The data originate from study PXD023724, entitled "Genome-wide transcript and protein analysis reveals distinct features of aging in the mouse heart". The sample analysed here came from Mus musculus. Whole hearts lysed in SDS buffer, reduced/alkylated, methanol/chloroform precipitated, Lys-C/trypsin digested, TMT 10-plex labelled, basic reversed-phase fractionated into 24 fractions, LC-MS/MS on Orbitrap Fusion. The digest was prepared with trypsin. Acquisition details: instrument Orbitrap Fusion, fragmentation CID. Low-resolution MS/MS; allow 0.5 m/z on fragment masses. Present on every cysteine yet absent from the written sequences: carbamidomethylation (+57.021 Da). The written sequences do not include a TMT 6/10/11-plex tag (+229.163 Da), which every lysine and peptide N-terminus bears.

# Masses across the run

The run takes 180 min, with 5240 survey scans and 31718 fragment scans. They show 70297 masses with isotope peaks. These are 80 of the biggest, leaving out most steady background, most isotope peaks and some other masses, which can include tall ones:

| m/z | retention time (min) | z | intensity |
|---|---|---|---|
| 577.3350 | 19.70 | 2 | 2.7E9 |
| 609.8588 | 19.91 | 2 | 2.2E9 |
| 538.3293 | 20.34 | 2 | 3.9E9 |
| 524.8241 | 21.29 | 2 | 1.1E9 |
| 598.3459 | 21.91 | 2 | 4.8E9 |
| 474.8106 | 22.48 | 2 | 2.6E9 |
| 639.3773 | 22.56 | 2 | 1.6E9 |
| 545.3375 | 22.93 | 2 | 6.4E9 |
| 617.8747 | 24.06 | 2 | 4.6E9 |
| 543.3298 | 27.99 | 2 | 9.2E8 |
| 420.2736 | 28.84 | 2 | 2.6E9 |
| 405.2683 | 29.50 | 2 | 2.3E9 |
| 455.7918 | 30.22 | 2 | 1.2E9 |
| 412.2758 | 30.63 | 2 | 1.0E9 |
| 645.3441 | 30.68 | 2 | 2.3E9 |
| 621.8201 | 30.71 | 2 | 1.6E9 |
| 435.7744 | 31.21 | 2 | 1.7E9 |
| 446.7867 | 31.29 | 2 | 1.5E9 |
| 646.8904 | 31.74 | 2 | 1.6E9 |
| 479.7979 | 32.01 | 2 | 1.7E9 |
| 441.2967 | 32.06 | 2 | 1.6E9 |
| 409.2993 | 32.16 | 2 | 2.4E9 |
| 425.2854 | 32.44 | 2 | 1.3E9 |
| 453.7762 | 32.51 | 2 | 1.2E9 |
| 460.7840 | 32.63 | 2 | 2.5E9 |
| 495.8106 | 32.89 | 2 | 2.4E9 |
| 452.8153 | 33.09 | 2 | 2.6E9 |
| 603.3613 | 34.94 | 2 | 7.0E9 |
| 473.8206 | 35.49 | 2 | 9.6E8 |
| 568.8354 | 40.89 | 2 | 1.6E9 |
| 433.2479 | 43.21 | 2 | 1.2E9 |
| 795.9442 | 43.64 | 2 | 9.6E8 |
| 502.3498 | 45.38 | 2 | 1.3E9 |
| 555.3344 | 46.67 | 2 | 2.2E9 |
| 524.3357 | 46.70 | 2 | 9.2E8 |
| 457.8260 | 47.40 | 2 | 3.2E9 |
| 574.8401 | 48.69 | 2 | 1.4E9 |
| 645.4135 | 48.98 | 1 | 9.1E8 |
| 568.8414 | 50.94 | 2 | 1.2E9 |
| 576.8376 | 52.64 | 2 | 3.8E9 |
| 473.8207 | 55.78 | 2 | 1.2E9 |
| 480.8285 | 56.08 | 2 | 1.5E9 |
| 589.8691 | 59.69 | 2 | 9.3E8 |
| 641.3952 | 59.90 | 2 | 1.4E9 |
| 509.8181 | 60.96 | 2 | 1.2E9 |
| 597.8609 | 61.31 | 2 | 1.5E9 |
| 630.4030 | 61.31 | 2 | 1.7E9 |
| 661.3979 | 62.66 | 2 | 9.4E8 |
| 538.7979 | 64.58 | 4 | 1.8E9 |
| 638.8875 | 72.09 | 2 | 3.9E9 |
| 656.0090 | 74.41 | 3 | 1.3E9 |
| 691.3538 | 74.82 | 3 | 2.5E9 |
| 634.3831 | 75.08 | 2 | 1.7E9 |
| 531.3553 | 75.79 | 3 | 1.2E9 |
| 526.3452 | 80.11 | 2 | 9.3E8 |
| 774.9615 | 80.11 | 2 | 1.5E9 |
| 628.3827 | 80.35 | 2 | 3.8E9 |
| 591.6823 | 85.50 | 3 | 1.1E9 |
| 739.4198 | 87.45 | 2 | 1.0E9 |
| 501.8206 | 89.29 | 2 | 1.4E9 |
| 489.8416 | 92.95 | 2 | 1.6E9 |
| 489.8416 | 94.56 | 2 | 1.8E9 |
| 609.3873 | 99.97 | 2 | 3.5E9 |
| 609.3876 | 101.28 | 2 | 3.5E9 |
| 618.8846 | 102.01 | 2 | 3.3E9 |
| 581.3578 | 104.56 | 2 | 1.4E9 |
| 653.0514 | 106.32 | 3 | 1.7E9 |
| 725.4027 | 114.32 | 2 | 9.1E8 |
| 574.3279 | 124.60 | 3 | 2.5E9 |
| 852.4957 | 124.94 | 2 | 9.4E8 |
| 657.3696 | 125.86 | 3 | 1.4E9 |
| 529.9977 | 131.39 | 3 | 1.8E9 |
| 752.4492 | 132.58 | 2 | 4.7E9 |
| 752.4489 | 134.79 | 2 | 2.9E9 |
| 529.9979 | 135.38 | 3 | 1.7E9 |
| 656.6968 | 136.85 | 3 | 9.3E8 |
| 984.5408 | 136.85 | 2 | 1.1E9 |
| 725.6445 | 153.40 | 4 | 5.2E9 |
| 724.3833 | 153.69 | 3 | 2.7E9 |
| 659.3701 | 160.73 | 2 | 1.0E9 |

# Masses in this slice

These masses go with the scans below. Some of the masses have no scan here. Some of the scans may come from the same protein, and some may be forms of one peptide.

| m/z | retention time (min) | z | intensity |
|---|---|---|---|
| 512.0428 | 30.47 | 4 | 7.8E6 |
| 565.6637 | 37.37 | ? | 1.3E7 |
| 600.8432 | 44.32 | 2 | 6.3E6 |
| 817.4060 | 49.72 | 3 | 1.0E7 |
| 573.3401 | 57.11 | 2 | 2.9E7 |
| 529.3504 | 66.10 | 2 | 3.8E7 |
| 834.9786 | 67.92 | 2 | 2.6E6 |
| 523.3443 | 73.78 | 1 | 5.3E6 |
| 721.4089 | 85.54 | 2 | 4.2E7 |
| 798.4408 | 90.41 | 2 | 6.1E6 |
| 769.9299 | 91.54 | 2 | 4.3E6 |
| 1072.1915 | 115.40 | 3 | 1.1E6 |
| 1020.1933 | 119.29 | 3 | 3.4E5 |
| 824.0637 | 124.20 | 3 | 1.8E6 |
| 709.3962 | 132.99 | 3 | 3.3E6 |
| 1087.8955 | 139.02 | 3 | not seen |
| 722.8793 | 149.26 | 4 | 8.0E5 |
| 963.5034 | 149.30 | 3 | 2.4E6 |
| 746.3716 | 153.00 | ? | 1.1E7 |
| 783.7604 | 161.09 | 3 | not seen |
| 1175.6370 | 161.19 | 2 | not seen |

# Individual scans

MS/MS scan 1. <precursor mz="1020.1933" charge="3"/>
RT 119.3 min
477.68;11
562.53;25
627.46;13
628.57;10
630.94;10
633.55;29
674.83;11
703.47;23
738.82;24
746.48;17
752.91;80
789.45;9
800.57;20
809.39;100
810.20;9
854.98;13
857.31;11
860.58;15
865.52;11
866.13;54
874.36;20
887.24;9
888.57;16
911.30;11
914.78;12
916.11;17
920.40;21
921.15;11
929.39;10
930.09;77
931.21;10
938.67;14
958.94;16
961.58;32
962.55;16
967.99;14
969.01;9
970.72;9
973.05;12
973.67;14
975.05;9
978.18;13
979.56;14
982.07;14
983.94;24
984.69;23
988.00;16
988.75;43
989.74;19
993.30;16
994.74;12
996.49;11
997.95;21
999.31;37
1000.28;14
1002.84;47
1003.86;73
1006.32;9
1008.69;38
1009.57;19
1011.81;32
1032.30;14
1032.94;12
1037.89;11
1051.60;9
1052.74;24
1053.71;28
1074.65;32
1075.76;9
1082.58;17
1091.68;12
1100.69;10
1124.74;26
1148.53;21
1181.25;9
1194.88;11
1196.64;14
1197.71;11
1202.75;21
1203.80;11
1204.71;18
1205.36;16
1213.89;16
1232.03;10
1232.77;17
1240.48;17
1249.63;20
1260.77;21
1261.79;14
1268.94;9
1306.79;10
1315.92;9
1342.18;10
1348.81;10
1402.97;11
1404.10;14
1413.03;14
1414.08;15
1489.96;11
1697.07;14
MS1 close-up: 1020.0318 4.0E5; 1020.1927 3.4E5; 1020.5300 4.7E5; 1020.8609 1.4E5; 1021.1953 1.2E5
Ion assignments: none made
Top hit: no confident match

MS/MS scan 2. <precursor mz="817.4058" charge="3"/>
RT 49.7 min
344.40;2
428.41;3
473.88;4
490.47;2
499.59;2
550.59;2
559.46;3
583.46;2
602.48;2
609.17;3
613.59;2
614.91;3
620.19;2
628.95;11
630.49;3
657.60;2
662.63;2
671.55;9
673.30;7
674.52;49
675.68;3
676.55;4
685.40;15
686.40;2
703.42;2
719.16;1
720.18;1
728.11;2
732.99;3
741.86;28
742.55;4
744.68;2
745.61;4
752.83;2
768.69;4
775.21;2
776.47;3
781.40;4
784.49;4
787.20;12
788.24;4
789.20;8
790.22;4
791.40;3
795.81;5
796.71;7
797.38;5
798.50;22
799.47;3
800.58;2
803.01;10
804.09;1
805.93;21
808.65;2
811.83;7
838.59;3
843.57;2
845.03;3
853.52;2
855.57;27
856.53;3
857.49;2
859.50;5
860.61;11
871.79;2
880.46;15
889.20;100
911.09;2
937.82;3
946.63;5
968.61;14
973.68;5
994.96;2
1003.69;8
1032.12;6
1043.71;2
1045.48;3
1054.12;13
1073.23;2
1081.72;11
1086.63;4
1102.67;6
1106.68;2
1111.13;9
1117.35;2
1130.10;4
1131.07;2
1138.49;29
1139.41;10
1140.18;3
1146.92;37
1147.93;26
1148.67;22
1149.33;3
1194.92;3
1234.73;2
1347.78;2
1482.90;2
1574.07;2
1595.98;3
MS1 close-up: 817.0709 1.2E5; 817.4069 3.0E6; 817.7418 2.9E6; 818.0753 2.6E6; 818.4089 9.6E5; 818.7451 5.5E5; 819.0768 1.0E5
Ion assignments: none made
Top hit: no reliable match

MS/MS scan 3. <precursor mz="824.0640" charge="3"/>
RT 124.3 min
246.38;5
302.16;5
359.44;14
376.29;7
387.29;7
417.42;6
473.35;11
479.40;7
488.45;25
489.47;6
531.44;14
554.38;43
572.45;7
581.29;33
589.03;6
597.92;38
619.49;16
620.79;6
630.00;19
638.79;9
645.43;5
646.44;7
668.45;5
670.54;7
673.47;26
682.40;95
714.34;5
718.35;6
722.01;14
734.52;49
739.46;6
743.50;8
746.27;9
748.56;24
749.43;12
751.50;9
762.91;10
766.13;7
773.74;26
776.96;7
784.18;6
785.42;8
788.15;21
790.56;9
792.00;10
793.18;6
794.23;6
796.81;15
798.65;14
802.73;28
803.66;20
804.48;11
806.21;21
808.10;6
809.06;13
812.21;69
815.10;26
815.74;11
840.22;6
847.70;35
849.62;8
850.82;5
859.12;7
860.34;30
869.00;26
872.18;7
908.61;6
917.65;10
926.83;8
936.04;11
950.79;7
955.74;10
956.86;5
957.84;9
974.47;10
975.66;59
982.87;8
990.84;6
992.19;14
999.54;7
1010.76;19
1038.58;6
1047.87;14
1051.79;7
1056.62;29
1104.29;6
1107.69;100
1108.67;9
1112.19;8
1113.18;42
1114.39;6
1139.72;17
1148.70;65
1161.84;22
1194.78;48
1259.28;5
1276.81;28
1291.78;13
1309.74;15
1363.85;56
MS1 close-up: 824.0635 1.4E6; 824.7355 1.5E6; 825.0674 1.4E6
Ion assignments: 246.38 -> y2; 359.44 -> y3; 488.45 -> y4; 489.47 -> y4 M+1; 531.44 -> b3; 554.38 -> y9++; 589.03 -> y10-H2O++; 597.92 -> y10++; 619.49 -> y5; 630.00 -> b9-H2O++; 645.43 -> b4; 646.44 -> y11-H2O++; 673.47 -> b10-H2O++; 682.40 -> b10++; 722.01 -> b11-H2O++; 734.52 -> y6; 748.56 -> y12++; 773.74 -> b5; 806.21 -> y13++; 847.70 -> y7; 849.62 -> y14++; 860.34 -> b13-H2O++; 869.00 -> b13++; 917.65 -> b14-H2O++; 926.83 -> b14++; 975.66 -> b7; 992.19 -> b15++; 1010.76 -> y8; 1047.87 -> b16-H2O++; 1056.62 -> b16++; 1104.29 -> b17-H2O++; 1107.69 -> y9; 1108.67 -> y9 M+1; 1113.18 -> b17++; 1139.72 -> b18-H2O++; 1148.70 -> b18++; 1161.84 -> b8; 1194.78 -> y10; 1276.81 -> b9; 1291.78 -> y11-H2O; 1309.74 -> y11; 1363.85 -> b10
Top hit: SLTNQSDWDSPYLDMELAR (99%)
From: Synaptopodin 2-like protein (Synpo2l, Q8BWB1)

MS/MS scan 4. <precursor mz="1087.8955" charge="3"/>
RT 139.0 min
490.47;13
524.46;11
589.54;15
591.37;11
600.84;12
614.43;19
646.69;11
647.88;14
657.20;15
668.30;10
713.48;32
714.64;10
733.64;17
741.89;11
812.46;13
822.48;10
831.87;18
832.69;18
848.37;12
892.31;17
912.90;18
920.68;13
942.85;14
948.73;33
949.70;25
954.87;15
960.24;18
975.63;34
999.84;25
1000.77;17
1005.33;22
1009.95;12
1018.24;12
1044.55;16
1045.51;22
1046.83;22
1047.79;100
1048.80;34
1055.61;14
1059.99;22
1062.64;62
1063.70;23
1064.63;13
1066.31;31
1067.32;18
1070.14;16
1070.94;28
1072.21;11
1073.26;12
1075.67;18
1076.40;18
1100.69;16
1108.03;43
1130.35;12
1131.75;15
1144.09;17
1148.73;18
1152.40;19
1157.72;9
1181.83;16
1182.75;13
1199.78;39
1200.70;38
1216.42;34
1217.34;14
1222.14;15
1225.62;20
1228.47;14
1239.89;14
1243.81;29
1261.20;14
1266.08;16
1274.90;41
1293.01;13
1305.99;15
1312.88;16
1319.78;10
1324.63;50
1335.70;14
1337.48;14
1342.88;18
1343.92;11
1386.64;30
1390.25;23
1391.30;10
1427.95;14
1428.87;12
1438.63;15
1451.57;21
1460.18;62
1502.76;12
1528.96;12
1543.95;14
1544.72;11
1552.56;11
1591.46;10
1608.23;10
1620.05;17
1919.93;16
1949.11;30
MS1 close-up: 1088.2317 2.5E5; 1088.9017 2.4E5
Ion assignments: 490.47 -> b2; 589.54 -> b3; 614.43 -> y5; 646.69 -> b4; 657.20 -> y11++; 713.48 -> y6; 714.64 -> y6 M+1; 733.64 -> b5; 812.46 -> y7; 822.48 -> y14++; 920.68 -> a7; 948.73 -> b7; 949.70 -> b7 M+1; 975.63 -> y8; 1047.79 -> b8; 1048.80 -> b8 M+1; 1062.64 -> y9; 1063.70 -> y9 M+1; 1100.69 -> b18++; 1108.03 -> y19++; 1157.72 -> y20++; 1199.78 -> y10; 1243.81 -> b10; 1312.88 -> y11; 1324.63 -> b22++; 1337.48 -> y24++; 1342.88 -> b11; 1343.92 -> b11 M+1; 1390.25 -> b23++; 1427.95 -> y12; 1428.87 -> y12 M+1; 1460.18 -> y26++; 1528.96 -> y13; 1919.93 -> y16
Top hit: IFVGSSQVPVVFEN(deam)TDLHSYVVMNHGR (70%)
From: Nidogen-1 (Nid1, P10493), if the peptide is right

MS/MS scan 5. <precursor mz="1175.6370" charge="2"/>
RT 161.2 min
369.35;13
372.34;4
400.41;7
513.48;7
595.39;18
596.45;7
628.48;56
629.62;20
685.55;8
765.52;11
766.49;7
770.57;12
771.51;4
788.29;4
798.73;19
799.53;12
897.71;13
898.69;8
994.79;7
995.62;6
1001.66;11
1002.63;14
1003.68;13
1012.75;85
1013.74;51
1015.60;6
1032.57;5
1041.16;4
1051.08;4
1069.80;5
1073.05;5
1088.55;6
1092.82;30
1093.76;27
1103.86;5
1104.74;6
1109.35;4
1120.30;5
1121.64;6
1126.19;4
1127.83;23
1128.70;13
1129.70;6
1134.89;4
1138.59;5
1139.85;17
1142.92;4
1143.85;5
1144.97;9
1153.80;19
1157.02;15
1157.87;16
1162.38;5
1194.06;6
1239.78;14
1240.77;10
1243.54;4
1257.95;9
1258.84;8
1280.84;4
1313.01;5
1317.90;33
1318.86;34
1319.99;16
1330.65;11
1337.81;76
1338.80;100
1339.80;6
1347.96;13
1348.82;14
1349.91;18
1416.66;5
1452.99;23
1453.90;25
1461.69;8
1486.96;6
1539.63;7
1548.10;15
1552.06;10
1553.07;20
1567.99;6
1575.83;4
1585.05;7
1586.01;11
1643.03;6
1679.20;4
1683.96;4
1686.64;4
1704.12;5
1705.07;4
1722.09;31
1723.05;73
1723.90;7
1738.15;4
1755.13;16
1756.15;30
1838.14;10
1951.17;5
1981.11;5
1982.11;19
Ion assignments: 369.35 -> y3; 372.34 -> a2; 400.41 -> b2; 513.48 -> b3; 595.39 -> y5; 596.45 -> y5 M+1; 628.48 -> b4; 629.62 -> b4 M+1; 685.55 -> b5; 765.52 -> y7; 766.49 -> y7 M+1; 770.57 -> a6; 798.73 -> b6; 897.71 -> b7; 898.69 -> b7 M+1; 994.79 -> b8-H2O; 1012.75 -> b8; 1013.74 -> b8 M+1; 1069.80 -> b9; 1092.82 -> y10; 1139.85 -> b10-NH3; 1157.02 -> b10; 1239.78 -> b11-H2O; 1240.77 -> b11-H2O M+1; 1257.95 -> b11; 1258.84 -> b11 M+1; 1280.84 -> y12; 1337.81 -> y13; 1452.99 -> y14; 1453.90 -> y14 M+1; 1552.06 -> y15; 1567.99 -> b14-NH3; 1585.05 -> b14; 1704.12 -> y17-H2O; 1722.09 -> y17; 1738.15 -> b16-NH3; 1755.13 -> b16; 1981.11 -> b18
Top hit: GLLDGLVN(deam)GSTPMVGIPEPPR isolated at M+1 (90%)
From: Synaptopodin 2-like protein (Synpo2l, Q8BWB1)

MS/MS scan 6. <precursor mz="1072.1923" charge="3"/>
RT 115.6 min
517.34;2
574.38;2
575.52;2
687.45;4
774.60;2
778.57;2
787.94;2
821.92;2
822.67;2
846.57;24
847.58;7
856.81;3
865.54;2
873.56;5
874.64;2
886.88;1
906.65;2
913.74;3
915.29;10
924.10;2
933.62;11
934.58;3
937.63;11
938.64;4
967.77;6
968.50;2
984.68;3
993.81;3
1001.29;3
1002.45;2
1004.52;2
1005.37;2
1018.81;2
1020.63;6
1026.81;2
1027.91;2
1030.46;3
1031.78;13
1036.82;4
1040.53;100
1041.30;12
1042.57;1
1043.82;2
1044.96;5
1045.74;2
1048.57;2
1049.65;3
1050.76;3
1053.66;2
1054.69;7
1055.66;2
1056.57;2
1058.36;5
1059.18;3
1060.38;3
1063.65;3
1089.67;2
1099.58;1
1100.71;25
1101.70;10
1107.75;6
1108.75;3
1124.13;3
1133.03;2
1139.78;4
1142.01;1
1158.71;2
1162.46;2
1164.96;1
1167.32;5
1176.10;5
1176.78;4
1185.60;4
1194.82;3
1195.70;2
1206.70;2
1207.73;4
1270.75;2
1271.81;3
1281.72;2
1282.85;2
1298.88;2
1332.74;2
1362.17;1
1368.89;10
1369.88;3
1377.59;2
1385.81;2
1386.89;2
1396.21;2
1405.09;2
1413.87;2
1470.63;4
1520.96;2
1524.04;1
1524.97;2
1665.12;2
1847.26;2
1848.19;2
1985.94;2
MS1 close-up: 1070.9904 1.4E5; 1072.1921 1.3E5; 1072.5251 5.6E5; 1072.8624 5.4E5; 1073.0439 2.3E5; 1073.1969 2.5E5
Ion assignments: 687.45 -> b5; 774.60 -> b6; 846.57 -> y7; 847.58 -> y7 M+1; 915.29 -> b16-H2O++ or y18++; 924.10 -> b16++; 933.62 -> y8; 934.58 -> y8 M+1; 937.63 -> b7; 938.64 -> b7 M+1; 967.77 -> b17++; 1020.63 -> y9; 1054.69 -> b19++; 1100.71 -> b8; 1101.70 -> b8 M+1; 1107.75 -> y10; 1108.75 -> y10 M+1; 1139.78 -> y22++; 1194.82 -> y11; 1195.70 -> y11 M+1; 1281.72 -> y12; 1282.85 -> y12 M+1; 1368.89 -> y13; 1369.88 -> y13 M+1; 1385.81 -> b11; 1386.89 -> b11 M+1
Top hit: SSLGLSYYPTSSTSSVSSSSSSPSSWLTR (99%)
From: Emerin (Emd, O08579)

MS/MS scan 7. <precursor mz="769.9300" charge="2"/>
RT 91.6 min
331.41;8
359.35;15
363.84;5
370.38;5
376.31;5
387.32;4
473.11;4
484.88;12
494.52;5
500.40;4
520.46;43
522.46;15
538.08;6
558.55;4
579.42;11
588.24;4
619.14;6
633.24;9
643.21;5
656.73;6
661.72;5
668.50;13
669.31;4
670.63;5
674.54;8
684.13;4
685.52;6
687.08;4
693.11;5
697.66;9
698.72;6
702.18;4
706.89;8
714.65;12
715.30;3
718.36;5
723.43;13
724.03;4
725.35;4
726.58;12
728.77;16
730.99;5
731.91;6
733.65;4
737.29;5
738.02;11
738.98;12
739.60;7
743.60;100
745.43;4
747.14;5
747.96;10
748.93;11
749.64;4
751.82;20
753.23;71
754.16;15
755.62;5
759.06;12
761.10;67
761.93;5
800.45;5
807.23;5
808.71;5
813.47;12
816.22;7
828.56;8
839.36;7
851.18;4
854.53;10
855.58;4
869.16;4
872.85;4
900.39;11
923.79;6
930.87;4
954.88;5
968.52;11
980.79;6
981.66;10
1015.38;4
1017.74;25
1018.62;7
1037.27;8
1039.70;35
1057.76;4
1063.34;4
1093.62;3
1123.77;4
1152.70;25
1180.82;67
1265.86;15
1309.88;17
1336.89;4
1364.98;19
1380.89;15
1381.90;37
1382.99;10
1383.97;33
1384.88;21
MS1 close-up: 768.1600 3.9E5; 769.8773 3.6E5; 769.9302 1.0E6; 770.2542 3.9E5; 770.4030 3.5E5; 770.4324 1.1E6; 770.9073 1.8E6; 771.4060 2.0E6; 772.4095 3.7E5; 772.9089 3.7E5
Ion assignments: 331.41 -> a1; 359.35 -> b1; 370.38 -> y3-NH3; 494.52 -> a2; 522.46 -> b2; 579.42 -> b3; 668.50 -> y6-NH3; 669.31 -> y6-NH3 M+1; 685.52 -> y6; 726.58 -> b4; 761.10 -> precursor-H2O++; 854.53 -> b5; 855.58 -> b5 M+1; 968.52 -> b6; 1017.74 -> y9; 1018.62 -> y9 M+1; 1039.70 -> b7; 1152.70 -> b8; 1180.82 -> y10; 1265.86 -> b9; 1336.89 -> a10; 1364.98 -> b10
Top hit: EYGFQNAILVR (65%) or EYGFQNALIVR (30%)
These differ only by I and L, which have the same mass.
From: Albumin (Alb, P07724)

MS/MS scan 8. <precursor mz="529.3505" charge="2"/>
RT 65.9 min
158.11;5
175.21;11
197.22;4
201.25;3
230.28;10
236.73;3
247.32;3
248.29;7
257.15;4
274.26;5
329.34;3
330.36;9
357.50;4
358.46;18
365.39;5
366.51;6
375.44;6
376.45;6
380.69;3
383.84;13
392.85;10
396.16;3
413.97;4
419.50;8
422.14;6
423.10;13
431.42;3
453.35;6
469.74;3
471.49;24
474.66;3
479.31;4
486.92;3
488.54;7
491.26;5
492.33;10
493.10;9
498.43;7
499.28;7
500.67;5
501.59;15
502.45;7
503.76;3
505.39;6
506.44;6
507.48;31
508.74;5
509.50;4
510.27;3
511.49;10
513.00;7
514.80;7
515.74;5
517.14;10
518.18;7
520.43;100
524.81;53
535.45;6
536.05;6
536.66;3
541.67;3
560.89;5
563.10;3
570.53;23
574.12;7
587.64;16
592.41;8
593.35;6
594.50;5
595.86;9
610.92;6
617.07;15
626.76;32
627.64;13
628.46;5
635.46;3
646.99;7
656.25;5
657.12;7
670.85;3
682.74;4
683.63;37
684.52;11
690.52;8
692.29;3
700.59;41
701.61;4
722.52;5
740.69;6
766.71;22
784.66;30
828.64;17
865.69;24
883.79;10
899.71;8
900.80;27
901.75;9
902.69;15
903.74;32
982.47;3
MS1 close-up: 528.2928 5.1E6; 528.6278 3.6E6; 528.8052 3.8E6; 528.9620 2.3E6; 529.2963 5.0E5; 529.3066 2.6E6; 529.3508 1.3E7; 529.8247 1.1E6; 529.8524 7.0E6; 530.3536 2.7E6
Ion assignments: 175.21 -> y1; 274.26 -> y2; 330.36 -> a1; 358.46 -> b1; 375.44 -> y3; 453.35 -> b2-H2O; 471.49 -> b2; 488.54 -> y4; 520.43 -> precursor-H2O++; 570.53 -> b3; 587.64 -> y5; 683.63 -> b4; 684.52 -> b4 M+1; 700.59 -> y6; 701.61 -> y6 M+1; 766.71 -> b5-H2O; 784.66 -> b5; 865.69 -> b6-H2O; 883.79 -> b6
Top hit: QLVLTVR (98%)
From: Synaptopodin 2-like protein (Synpo2l, Q8BWB1)

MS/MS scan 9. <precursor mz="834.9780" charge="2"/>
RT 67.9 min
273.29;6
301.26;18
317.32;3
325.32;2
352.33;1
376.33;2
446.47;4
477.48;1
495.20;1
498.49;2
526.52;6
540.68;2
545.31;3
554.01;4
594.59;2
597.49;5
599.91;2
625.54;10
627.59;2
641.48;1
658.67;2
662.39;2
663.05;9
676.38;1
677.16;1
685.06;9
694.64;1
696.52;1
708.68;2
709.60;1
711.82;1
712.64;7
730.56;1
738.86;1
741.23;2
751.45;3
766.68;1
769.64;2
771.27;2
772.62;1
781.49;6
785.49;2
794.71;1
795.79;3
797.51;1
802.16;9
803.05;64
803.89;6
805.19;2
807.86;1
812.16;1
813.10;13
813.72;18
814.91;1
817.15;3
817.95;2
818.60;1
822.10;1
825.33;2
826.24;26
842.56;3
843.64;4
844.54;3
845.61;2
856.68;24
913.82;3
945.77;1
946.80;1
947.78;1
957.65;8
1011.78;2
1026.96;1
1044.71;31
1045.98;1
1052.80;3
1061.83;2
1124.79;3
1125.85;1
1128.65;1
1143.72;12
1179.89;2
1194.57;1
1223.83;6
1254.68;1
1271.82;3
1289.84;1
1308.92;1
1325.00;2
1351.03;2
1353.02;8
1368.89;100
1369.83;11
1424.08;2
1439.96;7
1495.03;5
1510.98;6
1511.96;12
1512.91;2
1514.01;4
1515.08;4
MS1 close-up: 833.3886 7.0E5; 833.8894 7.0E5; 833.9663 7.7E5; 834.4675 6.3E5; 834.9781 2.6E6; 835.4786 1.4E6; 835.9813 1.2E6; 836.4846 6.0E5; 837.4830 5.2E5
Ion assignments: 273.29 -> a1; 301.26 -> b1; 317.32 -> y3; 446.47 -> y4; 526.52 -> b3; 545.31 -> y5; 597.49 -> a4; 625.54 -> b4; 685.06 -> y13++; 712.64 -> b5; 785.49 -> a6; 795.79 -> b6-H2O; 813.72 -> b6; 814.91 -> b6 M+1; 826.24 -> precursor-H2O++; 856.68 -> y8; 957.65 -> y9; 1044.71 -> y10; 1124.79 -> b9; 1143.72 -> y11; 1223.83 -> b10; 1271.82 -> y12; 1351.03 -> y13-H2O; 1353.02 -> b11; 1368.89 -> y13; 1369.83 -> y13 M+1; 1424.08 -> b12; 1495.03 -> b13
Top hit: APQVSTPTLVEAAR (99%)
From: Albumin (Alb, P07724)

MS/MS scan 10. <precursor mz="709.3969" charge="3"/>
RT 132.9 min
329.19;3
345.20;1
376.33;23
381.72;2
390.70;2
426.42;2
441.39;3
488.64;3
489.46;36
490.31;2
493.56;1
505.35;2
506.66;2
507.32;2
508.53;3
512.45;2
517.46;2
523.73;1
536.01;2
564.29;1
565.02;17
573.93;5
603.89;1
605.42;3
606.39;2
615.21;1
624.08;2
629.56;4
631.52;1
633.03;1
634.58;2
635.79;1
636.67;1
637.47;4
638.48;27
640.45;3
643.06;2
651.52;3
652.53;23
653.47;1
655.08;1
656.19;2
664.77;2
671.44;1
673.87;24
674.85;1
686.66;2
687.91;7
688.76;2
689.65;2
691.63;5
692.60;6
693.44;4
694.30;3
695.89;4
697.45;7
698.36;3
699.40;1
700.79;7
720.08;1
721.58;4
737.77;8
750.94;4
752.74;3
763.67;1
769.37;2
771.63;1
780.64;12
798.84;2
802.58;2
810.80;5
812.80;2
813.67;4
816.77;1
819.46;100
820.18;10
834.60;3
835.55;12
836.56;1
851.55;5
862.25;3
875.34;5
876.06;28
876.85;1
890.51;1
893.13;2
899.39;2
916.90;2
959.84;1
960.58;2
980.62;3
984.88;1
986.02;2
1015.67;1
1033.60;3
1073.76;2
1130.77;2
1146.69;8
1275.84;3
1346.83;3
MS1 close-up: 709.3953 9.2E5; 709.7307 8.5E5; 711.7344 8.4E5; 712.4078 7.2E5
Ion assignments: 329.19 -> b1; 376.33 -> y1; 489.46 -> y2; 490.31 -> y2 M+1; 565.02 -> b8-H2O++; 573.93 -> b8++; 629.56 -> b9-H2O++; 637.47 -> y9-H2O++; 638.48 -> b9++; 652.53 -> y3; 653.47 -> y3 M+1; 673.87 -> b10++; 721.58 -> b4; 737.77 -> b11++; 780.64 -> y4; 819.46 -> b12++; 834.60 -> y5-NH3; 835.55 -> b5; 836.56 -> b5 M+1; 851.55 -> y5; 876.06 -> b13++; 980.62 -> y6; 1033.60 -> b7; 1146.69 -> b8; 1275.84 -> b9; 1346.83 -> b10
Top hit: VNMFNPTLEAQYIK (99%)
From: Lactadherin (Mfge8, P21956)

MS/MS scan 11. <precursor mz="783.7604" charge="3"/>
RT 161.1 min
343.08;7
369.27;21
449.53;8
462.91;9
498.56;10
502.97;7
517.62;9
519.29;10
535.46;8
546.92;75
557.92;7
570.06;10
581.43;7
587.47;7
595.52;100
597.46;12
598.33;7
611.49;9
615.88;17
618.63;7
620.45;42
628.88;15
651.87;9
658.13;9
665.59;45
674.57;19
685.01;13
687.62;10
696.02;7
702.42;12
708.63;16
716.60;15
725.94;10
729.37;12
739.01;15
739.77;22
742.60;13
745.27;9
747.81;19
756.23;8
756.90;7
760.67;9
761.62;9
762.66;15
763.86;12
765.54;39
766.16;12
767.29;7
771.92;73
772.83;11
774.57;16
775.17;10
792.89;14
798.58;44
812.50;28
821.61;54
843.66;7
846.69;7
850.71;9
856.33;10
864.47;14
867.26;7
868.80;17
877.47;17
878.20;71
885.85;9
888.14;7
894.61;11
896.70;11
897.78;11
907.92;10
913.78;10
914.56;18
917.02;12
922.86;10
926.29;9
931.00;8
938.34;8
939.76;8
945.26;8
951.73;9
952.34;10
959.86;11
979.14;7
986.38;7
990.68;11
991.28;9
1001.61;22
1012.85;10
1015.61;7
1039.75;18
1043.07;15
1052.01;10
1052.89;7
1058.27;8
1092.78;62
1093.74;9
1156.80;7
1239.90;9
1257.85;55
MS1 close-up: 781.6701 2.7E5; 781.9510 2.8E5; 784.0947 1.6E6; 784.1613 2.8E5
Ion assignments: 369.27 -> y3; 498.56 -> y4 or y9++; 546.92 -> y10++; 595.52 -> y5; 597.46 -> y11++; 620.45 -> b11-H2O++; 708.63 -> y6; 765.54 -> y7; 798.58 -> b6; 821.61 -> b15++; 846.69 -> y8-H2O; 864.47 -> y8; 878.20 -> b16++; 991.28 -> b18++; 1012.85 -> b8; 1039.75 -> b19++; 1092.78 -> y10; 1093.74 -> y10 M+1; 1156.80 -> b10; 1257.85 -> b11
Top hit: GLLDGLVN(deam)GSTPMVGIPEPPR (95%)
From: Synaptopodin 2-like protein (Synpo2l, Q8BWB1)

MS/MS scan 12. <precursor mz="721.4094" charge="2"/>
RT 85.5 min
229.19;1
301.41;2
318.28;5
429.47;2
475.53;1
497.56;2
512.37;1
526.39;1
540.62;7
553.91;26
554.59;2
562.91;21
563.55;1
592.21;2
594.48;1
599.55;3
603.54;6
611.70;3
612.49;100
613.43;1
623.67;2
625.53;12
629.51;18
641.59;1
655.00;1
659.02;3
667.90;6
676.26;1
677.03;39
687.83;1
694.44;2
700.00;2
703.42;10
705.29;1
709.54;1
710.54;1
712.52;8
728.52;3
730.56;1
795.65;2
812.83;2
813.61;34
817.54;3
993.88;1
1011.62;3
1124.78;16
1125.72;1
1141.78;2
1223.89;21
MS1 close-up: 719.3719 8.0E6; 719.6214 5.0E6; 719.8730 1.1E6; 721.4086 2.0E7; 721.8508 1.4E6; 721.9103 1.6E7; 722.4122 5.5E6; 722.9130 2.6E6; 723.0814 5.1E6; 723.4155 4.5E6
Relative to scan 9, this peptide measures about 227.14 Da lighter. The peaks in common include that scan's b1, b4, b6, b9 and b10. Shifted by that mass: that scan's y5 to 318.28 (y3 here), y8 to 629.51 (y6 here), y10 to 817.54 (y8 here).
Ion assignments: 301.41 -> b1; 318.28 -> y3; 625.53 -> b4; 629.51 -> y6; 795.65 -> b6-H2O; 813.61 -> b6; 817.54 -> y8; 1011.62 -> b8; 1124.78 -> b9; 1125.72 -> b9 M+1; 1223.89 -> b10
Top hit: APQVSTPTLVEA (99%)
From: Albumin (Alb, P07724)

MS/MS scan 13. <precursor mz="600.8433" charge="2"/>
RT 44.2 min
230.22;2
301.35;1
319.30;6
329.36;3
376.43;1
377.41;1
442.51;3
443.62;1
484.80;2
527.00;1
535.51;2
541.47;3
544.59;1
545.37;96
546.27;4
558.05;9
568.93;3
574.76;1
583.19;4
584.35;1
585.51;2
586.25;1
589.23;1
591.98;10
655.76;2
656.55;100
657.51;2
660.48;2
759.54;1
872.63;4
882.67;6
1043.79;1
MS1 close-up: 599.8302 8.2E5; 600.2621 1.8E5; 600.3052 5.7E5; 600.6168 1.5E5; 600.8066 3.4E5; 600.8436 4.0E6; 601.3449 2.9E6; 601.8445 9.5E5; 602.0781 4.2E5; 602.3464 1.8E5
Ion assignments: 319.30 -> y3; 329.36 -> b1; 442.51 -> b2; 443.62 -> b2 M+1; 541.47 -> b3; 545.37 -> y5; 546.27 -> y5 M+1; 591.98 -> precursor-H2O++; 656.55 -> b4; 657.51 -> b4 M+1; 872.63 -> y8; 882.67 -> b6
Top hit: VLVDPESGR (99%)
From: Proline rich basic protein 1 (Prob1, A0A087WR45)

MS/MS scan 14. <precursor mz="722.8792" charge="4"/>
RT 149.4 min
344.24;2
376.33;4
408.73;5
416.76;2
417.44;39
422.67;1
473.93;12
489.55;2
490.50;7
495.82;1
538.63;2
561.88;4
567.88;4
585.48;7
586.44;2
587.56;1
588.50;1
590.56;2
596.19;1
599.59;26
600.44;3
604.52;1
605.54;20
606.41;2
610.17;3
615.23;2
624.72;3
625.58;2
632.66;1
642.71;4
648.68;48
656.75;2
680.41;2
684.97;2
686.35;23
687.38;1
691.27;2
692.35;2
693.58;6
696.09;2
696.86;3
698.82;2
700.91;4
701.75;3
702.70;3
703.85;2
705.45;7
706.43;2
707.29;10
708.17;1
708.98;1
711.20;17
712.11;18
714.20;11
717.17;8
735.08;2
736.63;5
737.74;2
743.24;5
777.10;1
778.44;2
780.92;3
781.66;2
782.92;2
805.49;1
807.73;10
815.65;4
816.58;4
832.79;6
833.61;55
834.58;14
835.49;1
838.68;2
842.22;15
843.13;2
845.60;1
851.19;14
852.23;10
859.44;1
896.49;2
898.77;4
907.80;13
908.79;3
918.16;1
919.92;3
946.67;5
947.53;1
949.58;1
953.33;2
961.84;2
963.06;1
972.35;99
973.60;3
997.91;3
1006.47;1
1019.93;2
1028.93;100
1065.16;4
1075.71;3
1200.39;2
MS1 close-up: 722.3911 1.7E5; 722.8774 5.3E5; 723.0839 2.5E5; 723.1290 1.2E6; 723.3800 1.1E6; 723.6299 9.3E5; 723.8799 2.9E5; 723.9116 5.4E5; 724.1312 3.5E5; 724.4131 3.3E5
Ion assignments: 376.33 -> y1; 417.44 -> y5++; 473.93 -> y6++; 490.50 -> y2; 605.54 -> y3; 606.41 -> y3 M+1; 693.58 -> b10++; 736.63 -> y4; 737.74 -> y4 M+1; 807.73 -> b12++; 815.65 -> y5-H2O; 833.61 -> y5; 834.58 -> y5 M+1; 842.22 -> b13-H2O++; 851.19 -> b13++; 907.80 -> b14++; 946.67 -> y6; 947.53 -> y6 M+1; 972.35 -> b15++; 1028.93 -> b16++; 1075.71 -> y7
Top hit: IREYFGGFGEVESIELPMDNK (99%)
From: Heterogeneous nuclear ribonucleoprotein D (Hnrnpd, G3X9W0)

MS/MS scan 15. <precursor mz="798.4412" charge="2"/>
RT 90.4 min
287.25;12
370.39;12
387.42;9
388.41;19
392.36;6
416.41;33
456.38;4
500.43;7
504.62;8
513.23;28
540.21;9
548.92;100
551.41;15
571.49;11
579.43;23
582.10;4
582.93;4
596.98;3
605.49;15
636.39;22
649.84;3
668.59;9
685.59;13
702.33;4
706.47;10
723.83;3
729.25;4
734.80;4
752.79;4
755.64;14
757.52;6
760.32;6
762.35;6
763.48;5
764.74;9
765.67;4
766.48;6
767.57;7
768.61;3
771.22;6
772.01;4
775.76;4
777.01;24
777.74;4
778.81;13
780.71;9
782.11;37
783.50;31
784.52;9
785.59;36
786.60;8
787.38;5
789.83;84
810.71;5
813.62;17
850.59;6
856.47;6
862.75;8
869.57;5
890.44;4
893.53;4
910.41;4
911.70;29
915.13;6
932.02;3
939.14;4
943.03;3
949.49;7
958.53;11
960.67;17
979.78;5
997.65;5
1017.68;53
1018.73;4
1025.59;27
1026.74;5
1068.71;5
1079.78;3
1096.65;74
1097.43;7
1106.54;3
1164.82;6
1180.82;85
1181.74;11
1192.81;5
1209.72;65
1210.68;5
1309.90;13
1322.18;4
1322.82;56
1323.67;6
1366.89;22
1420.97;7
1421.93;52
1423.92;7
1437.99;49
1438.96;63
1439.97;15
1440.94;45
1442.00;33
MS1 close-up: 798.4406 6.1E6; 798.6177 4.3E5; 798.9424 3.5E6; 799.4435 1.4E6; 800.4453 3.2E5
Ion assignments: 287.25 -> b1; 370.39 -> y3-NH3; 387.42 -> y3; 388.41 -> a2; 416.41 -> b2; 500.43 -> y4; 551.41 -> a3; 571.49 -> y5; 579.43 -> b3; 636.39 -> b4; 668.59 -> y6-NH3; 685.59 -> y6; 783.50 -> b5; 784.52 -> b5 M+1; 789.83 -> precursor-H2O++; 813.62 -> y7; 893.53 -> b6-H2O; 911.70 -> b6; 960.67 -> y8; 997.65 -> a7; 1017.68 -> y9; 1018.73 -> y9 M+1; 1025.59 -> b7; 1026.74 -> b7 M+1; 1096.65 -> b8; 1180.82 -> y10; 1181.74 -> y10 M+1; 1209.72 -> b9; 1210.68 -> b9 M+1; 1309.90 -> y11; 1322.82 -> b10; 1323.67 -> b10 M+1; 1421.93 -> b11
Top hit: GEYGFQNAILVR (65%) or GEYGFQNALIVR (30%)
These differ only by I and L, which have the same mass.
From: Albumin (Alb, P07724)

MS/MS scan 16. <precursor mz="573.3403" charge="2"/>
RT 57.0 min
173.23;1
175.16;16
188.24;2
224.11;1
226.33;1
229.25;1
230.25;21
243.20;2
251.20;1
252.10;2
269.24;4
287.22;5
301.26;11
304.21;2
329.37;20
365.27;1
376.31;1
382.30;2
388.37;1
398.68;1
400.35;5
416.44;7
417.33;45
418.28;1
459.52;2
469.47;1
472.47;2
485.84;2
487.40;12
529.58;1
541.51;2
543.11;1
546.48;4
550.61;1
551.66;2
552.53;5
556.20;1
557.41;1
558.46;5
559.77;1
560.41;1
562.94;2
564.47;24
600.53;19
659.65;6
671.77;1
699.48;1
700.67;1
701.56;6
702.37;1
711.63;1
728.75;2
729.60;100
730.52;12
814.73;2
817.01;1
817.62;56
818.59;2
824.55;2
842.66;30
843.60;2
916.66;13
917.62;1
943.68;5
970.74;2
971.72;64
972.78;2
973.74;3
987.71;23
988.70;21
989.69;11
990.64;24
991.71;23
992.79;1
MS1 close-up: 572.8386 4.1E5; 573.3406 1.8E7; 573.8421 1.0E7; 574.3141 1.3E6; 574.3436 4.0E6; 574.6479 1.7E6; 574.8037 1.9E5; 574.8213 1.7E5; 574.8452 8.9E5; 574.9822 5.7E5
Ion assignments: 175.16 -> y1; 287.22 -> y2-NH3; 301.26 -> a1; 304.21 -> y2; 329.37 -> b1; 416.44 -> b2; 417.33 -> y3; 418.28 -> y3 M+1; 487.40 -> b3; 546.48 -> y4; 564.47 -> precursor-H2O++; 600.53 -> b4; 659.65 -> y5; 701.56 -> a5; 729.60 -> b5; 730.52 -> y6; 814.73 -> a6; 817.62 -> y7; 818.59 -> y7 M+1; 824.55 -> b6-H2O; 842.66 -> b6; 843.60 -> b6 M+1; 943.68 -> a7; 971.72 -> b7; 972.78 -> b7 M+1
Top hit: VSALEIER (99%)
From: Malonate--CoA ligase ACSF3, mitochondrial (Acsf3, Q3URE1)

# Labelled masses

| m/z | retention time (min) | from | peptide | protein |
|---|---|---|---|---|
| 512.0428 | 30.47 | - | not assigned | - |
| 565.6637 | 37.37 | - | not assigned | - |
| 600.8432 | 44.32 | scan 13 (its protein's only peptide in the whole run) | VLVDPESGR | Prob1 (rests on one peptide) |
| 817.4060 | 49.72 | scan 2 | not assigned | - |
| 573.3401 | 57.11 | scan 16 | VSALEIER | Acsf3 |
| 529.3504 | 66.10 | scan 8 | QLVLTVR | Synpo2l |
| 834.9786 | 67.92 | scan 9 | APQVSTPTLVEAAR | Alb |
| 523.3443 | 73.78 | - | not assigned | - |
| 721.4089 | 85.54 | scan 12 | APQVSTPTLVEA | Alb |
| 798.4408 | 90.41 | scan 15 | GEYGFQNAILVR (I or L uncertain) | Alb |
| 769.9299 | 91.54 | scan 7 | EYGFQNAILVR (I or L uncertain) | Alb |
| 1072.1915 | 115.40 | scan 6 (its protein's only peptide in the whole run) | SSLGLSYYPTSSTSSVSSSSSSPSSWLTR | Emd (rests on one peptide) |
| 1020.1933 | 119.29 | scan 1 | not assigned | - |
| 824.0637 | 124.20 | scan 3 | SLTNQSDWDSPYLDMELAR | Synpo2l |
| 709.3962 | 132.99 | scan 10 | VNMFNPTLEAQYIK | Mfge8 |
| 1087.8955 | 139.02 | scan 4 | IFVGSSQVPVVFEN(deam)TDLHSYVVMNHGR (uncertain) | Nid1, if the peptide is right |
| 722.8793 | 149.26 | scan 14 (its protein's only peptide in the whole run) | IREYFGGFGEVESIELPMDNK | Hnrnpd (rests on one peptide) |
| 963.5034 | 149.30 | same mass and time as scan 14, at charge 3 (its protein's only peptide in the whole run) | IREYFGGFGEVESIELPMDNK | Hnrnpd (rests on one peptide) |
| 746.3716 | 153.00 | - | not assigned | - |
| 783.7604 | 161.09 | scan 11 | GLLDGLVN(deam)GSTPMVGIPEPPR | Synpo2l |
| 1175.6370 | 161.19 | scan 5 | GLLDGLVN(deam)GSTPMVGIPEPPR isolated at M+1 | Synpo2l |

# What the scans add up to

- Scans 3, 5, 8 and 11: 3 peptides of Synaptopodin 2-like protein (Synpo2l, Q8BWB1). These scans cover residues 76-82, 342-360 and 730-750 of its 975 residues.
- Scans 7, 9, 12 and 15: 4 peptides of Albumin (Alb, P07724). These scans cover residues 423-434 and 439-452 of its 608 residues.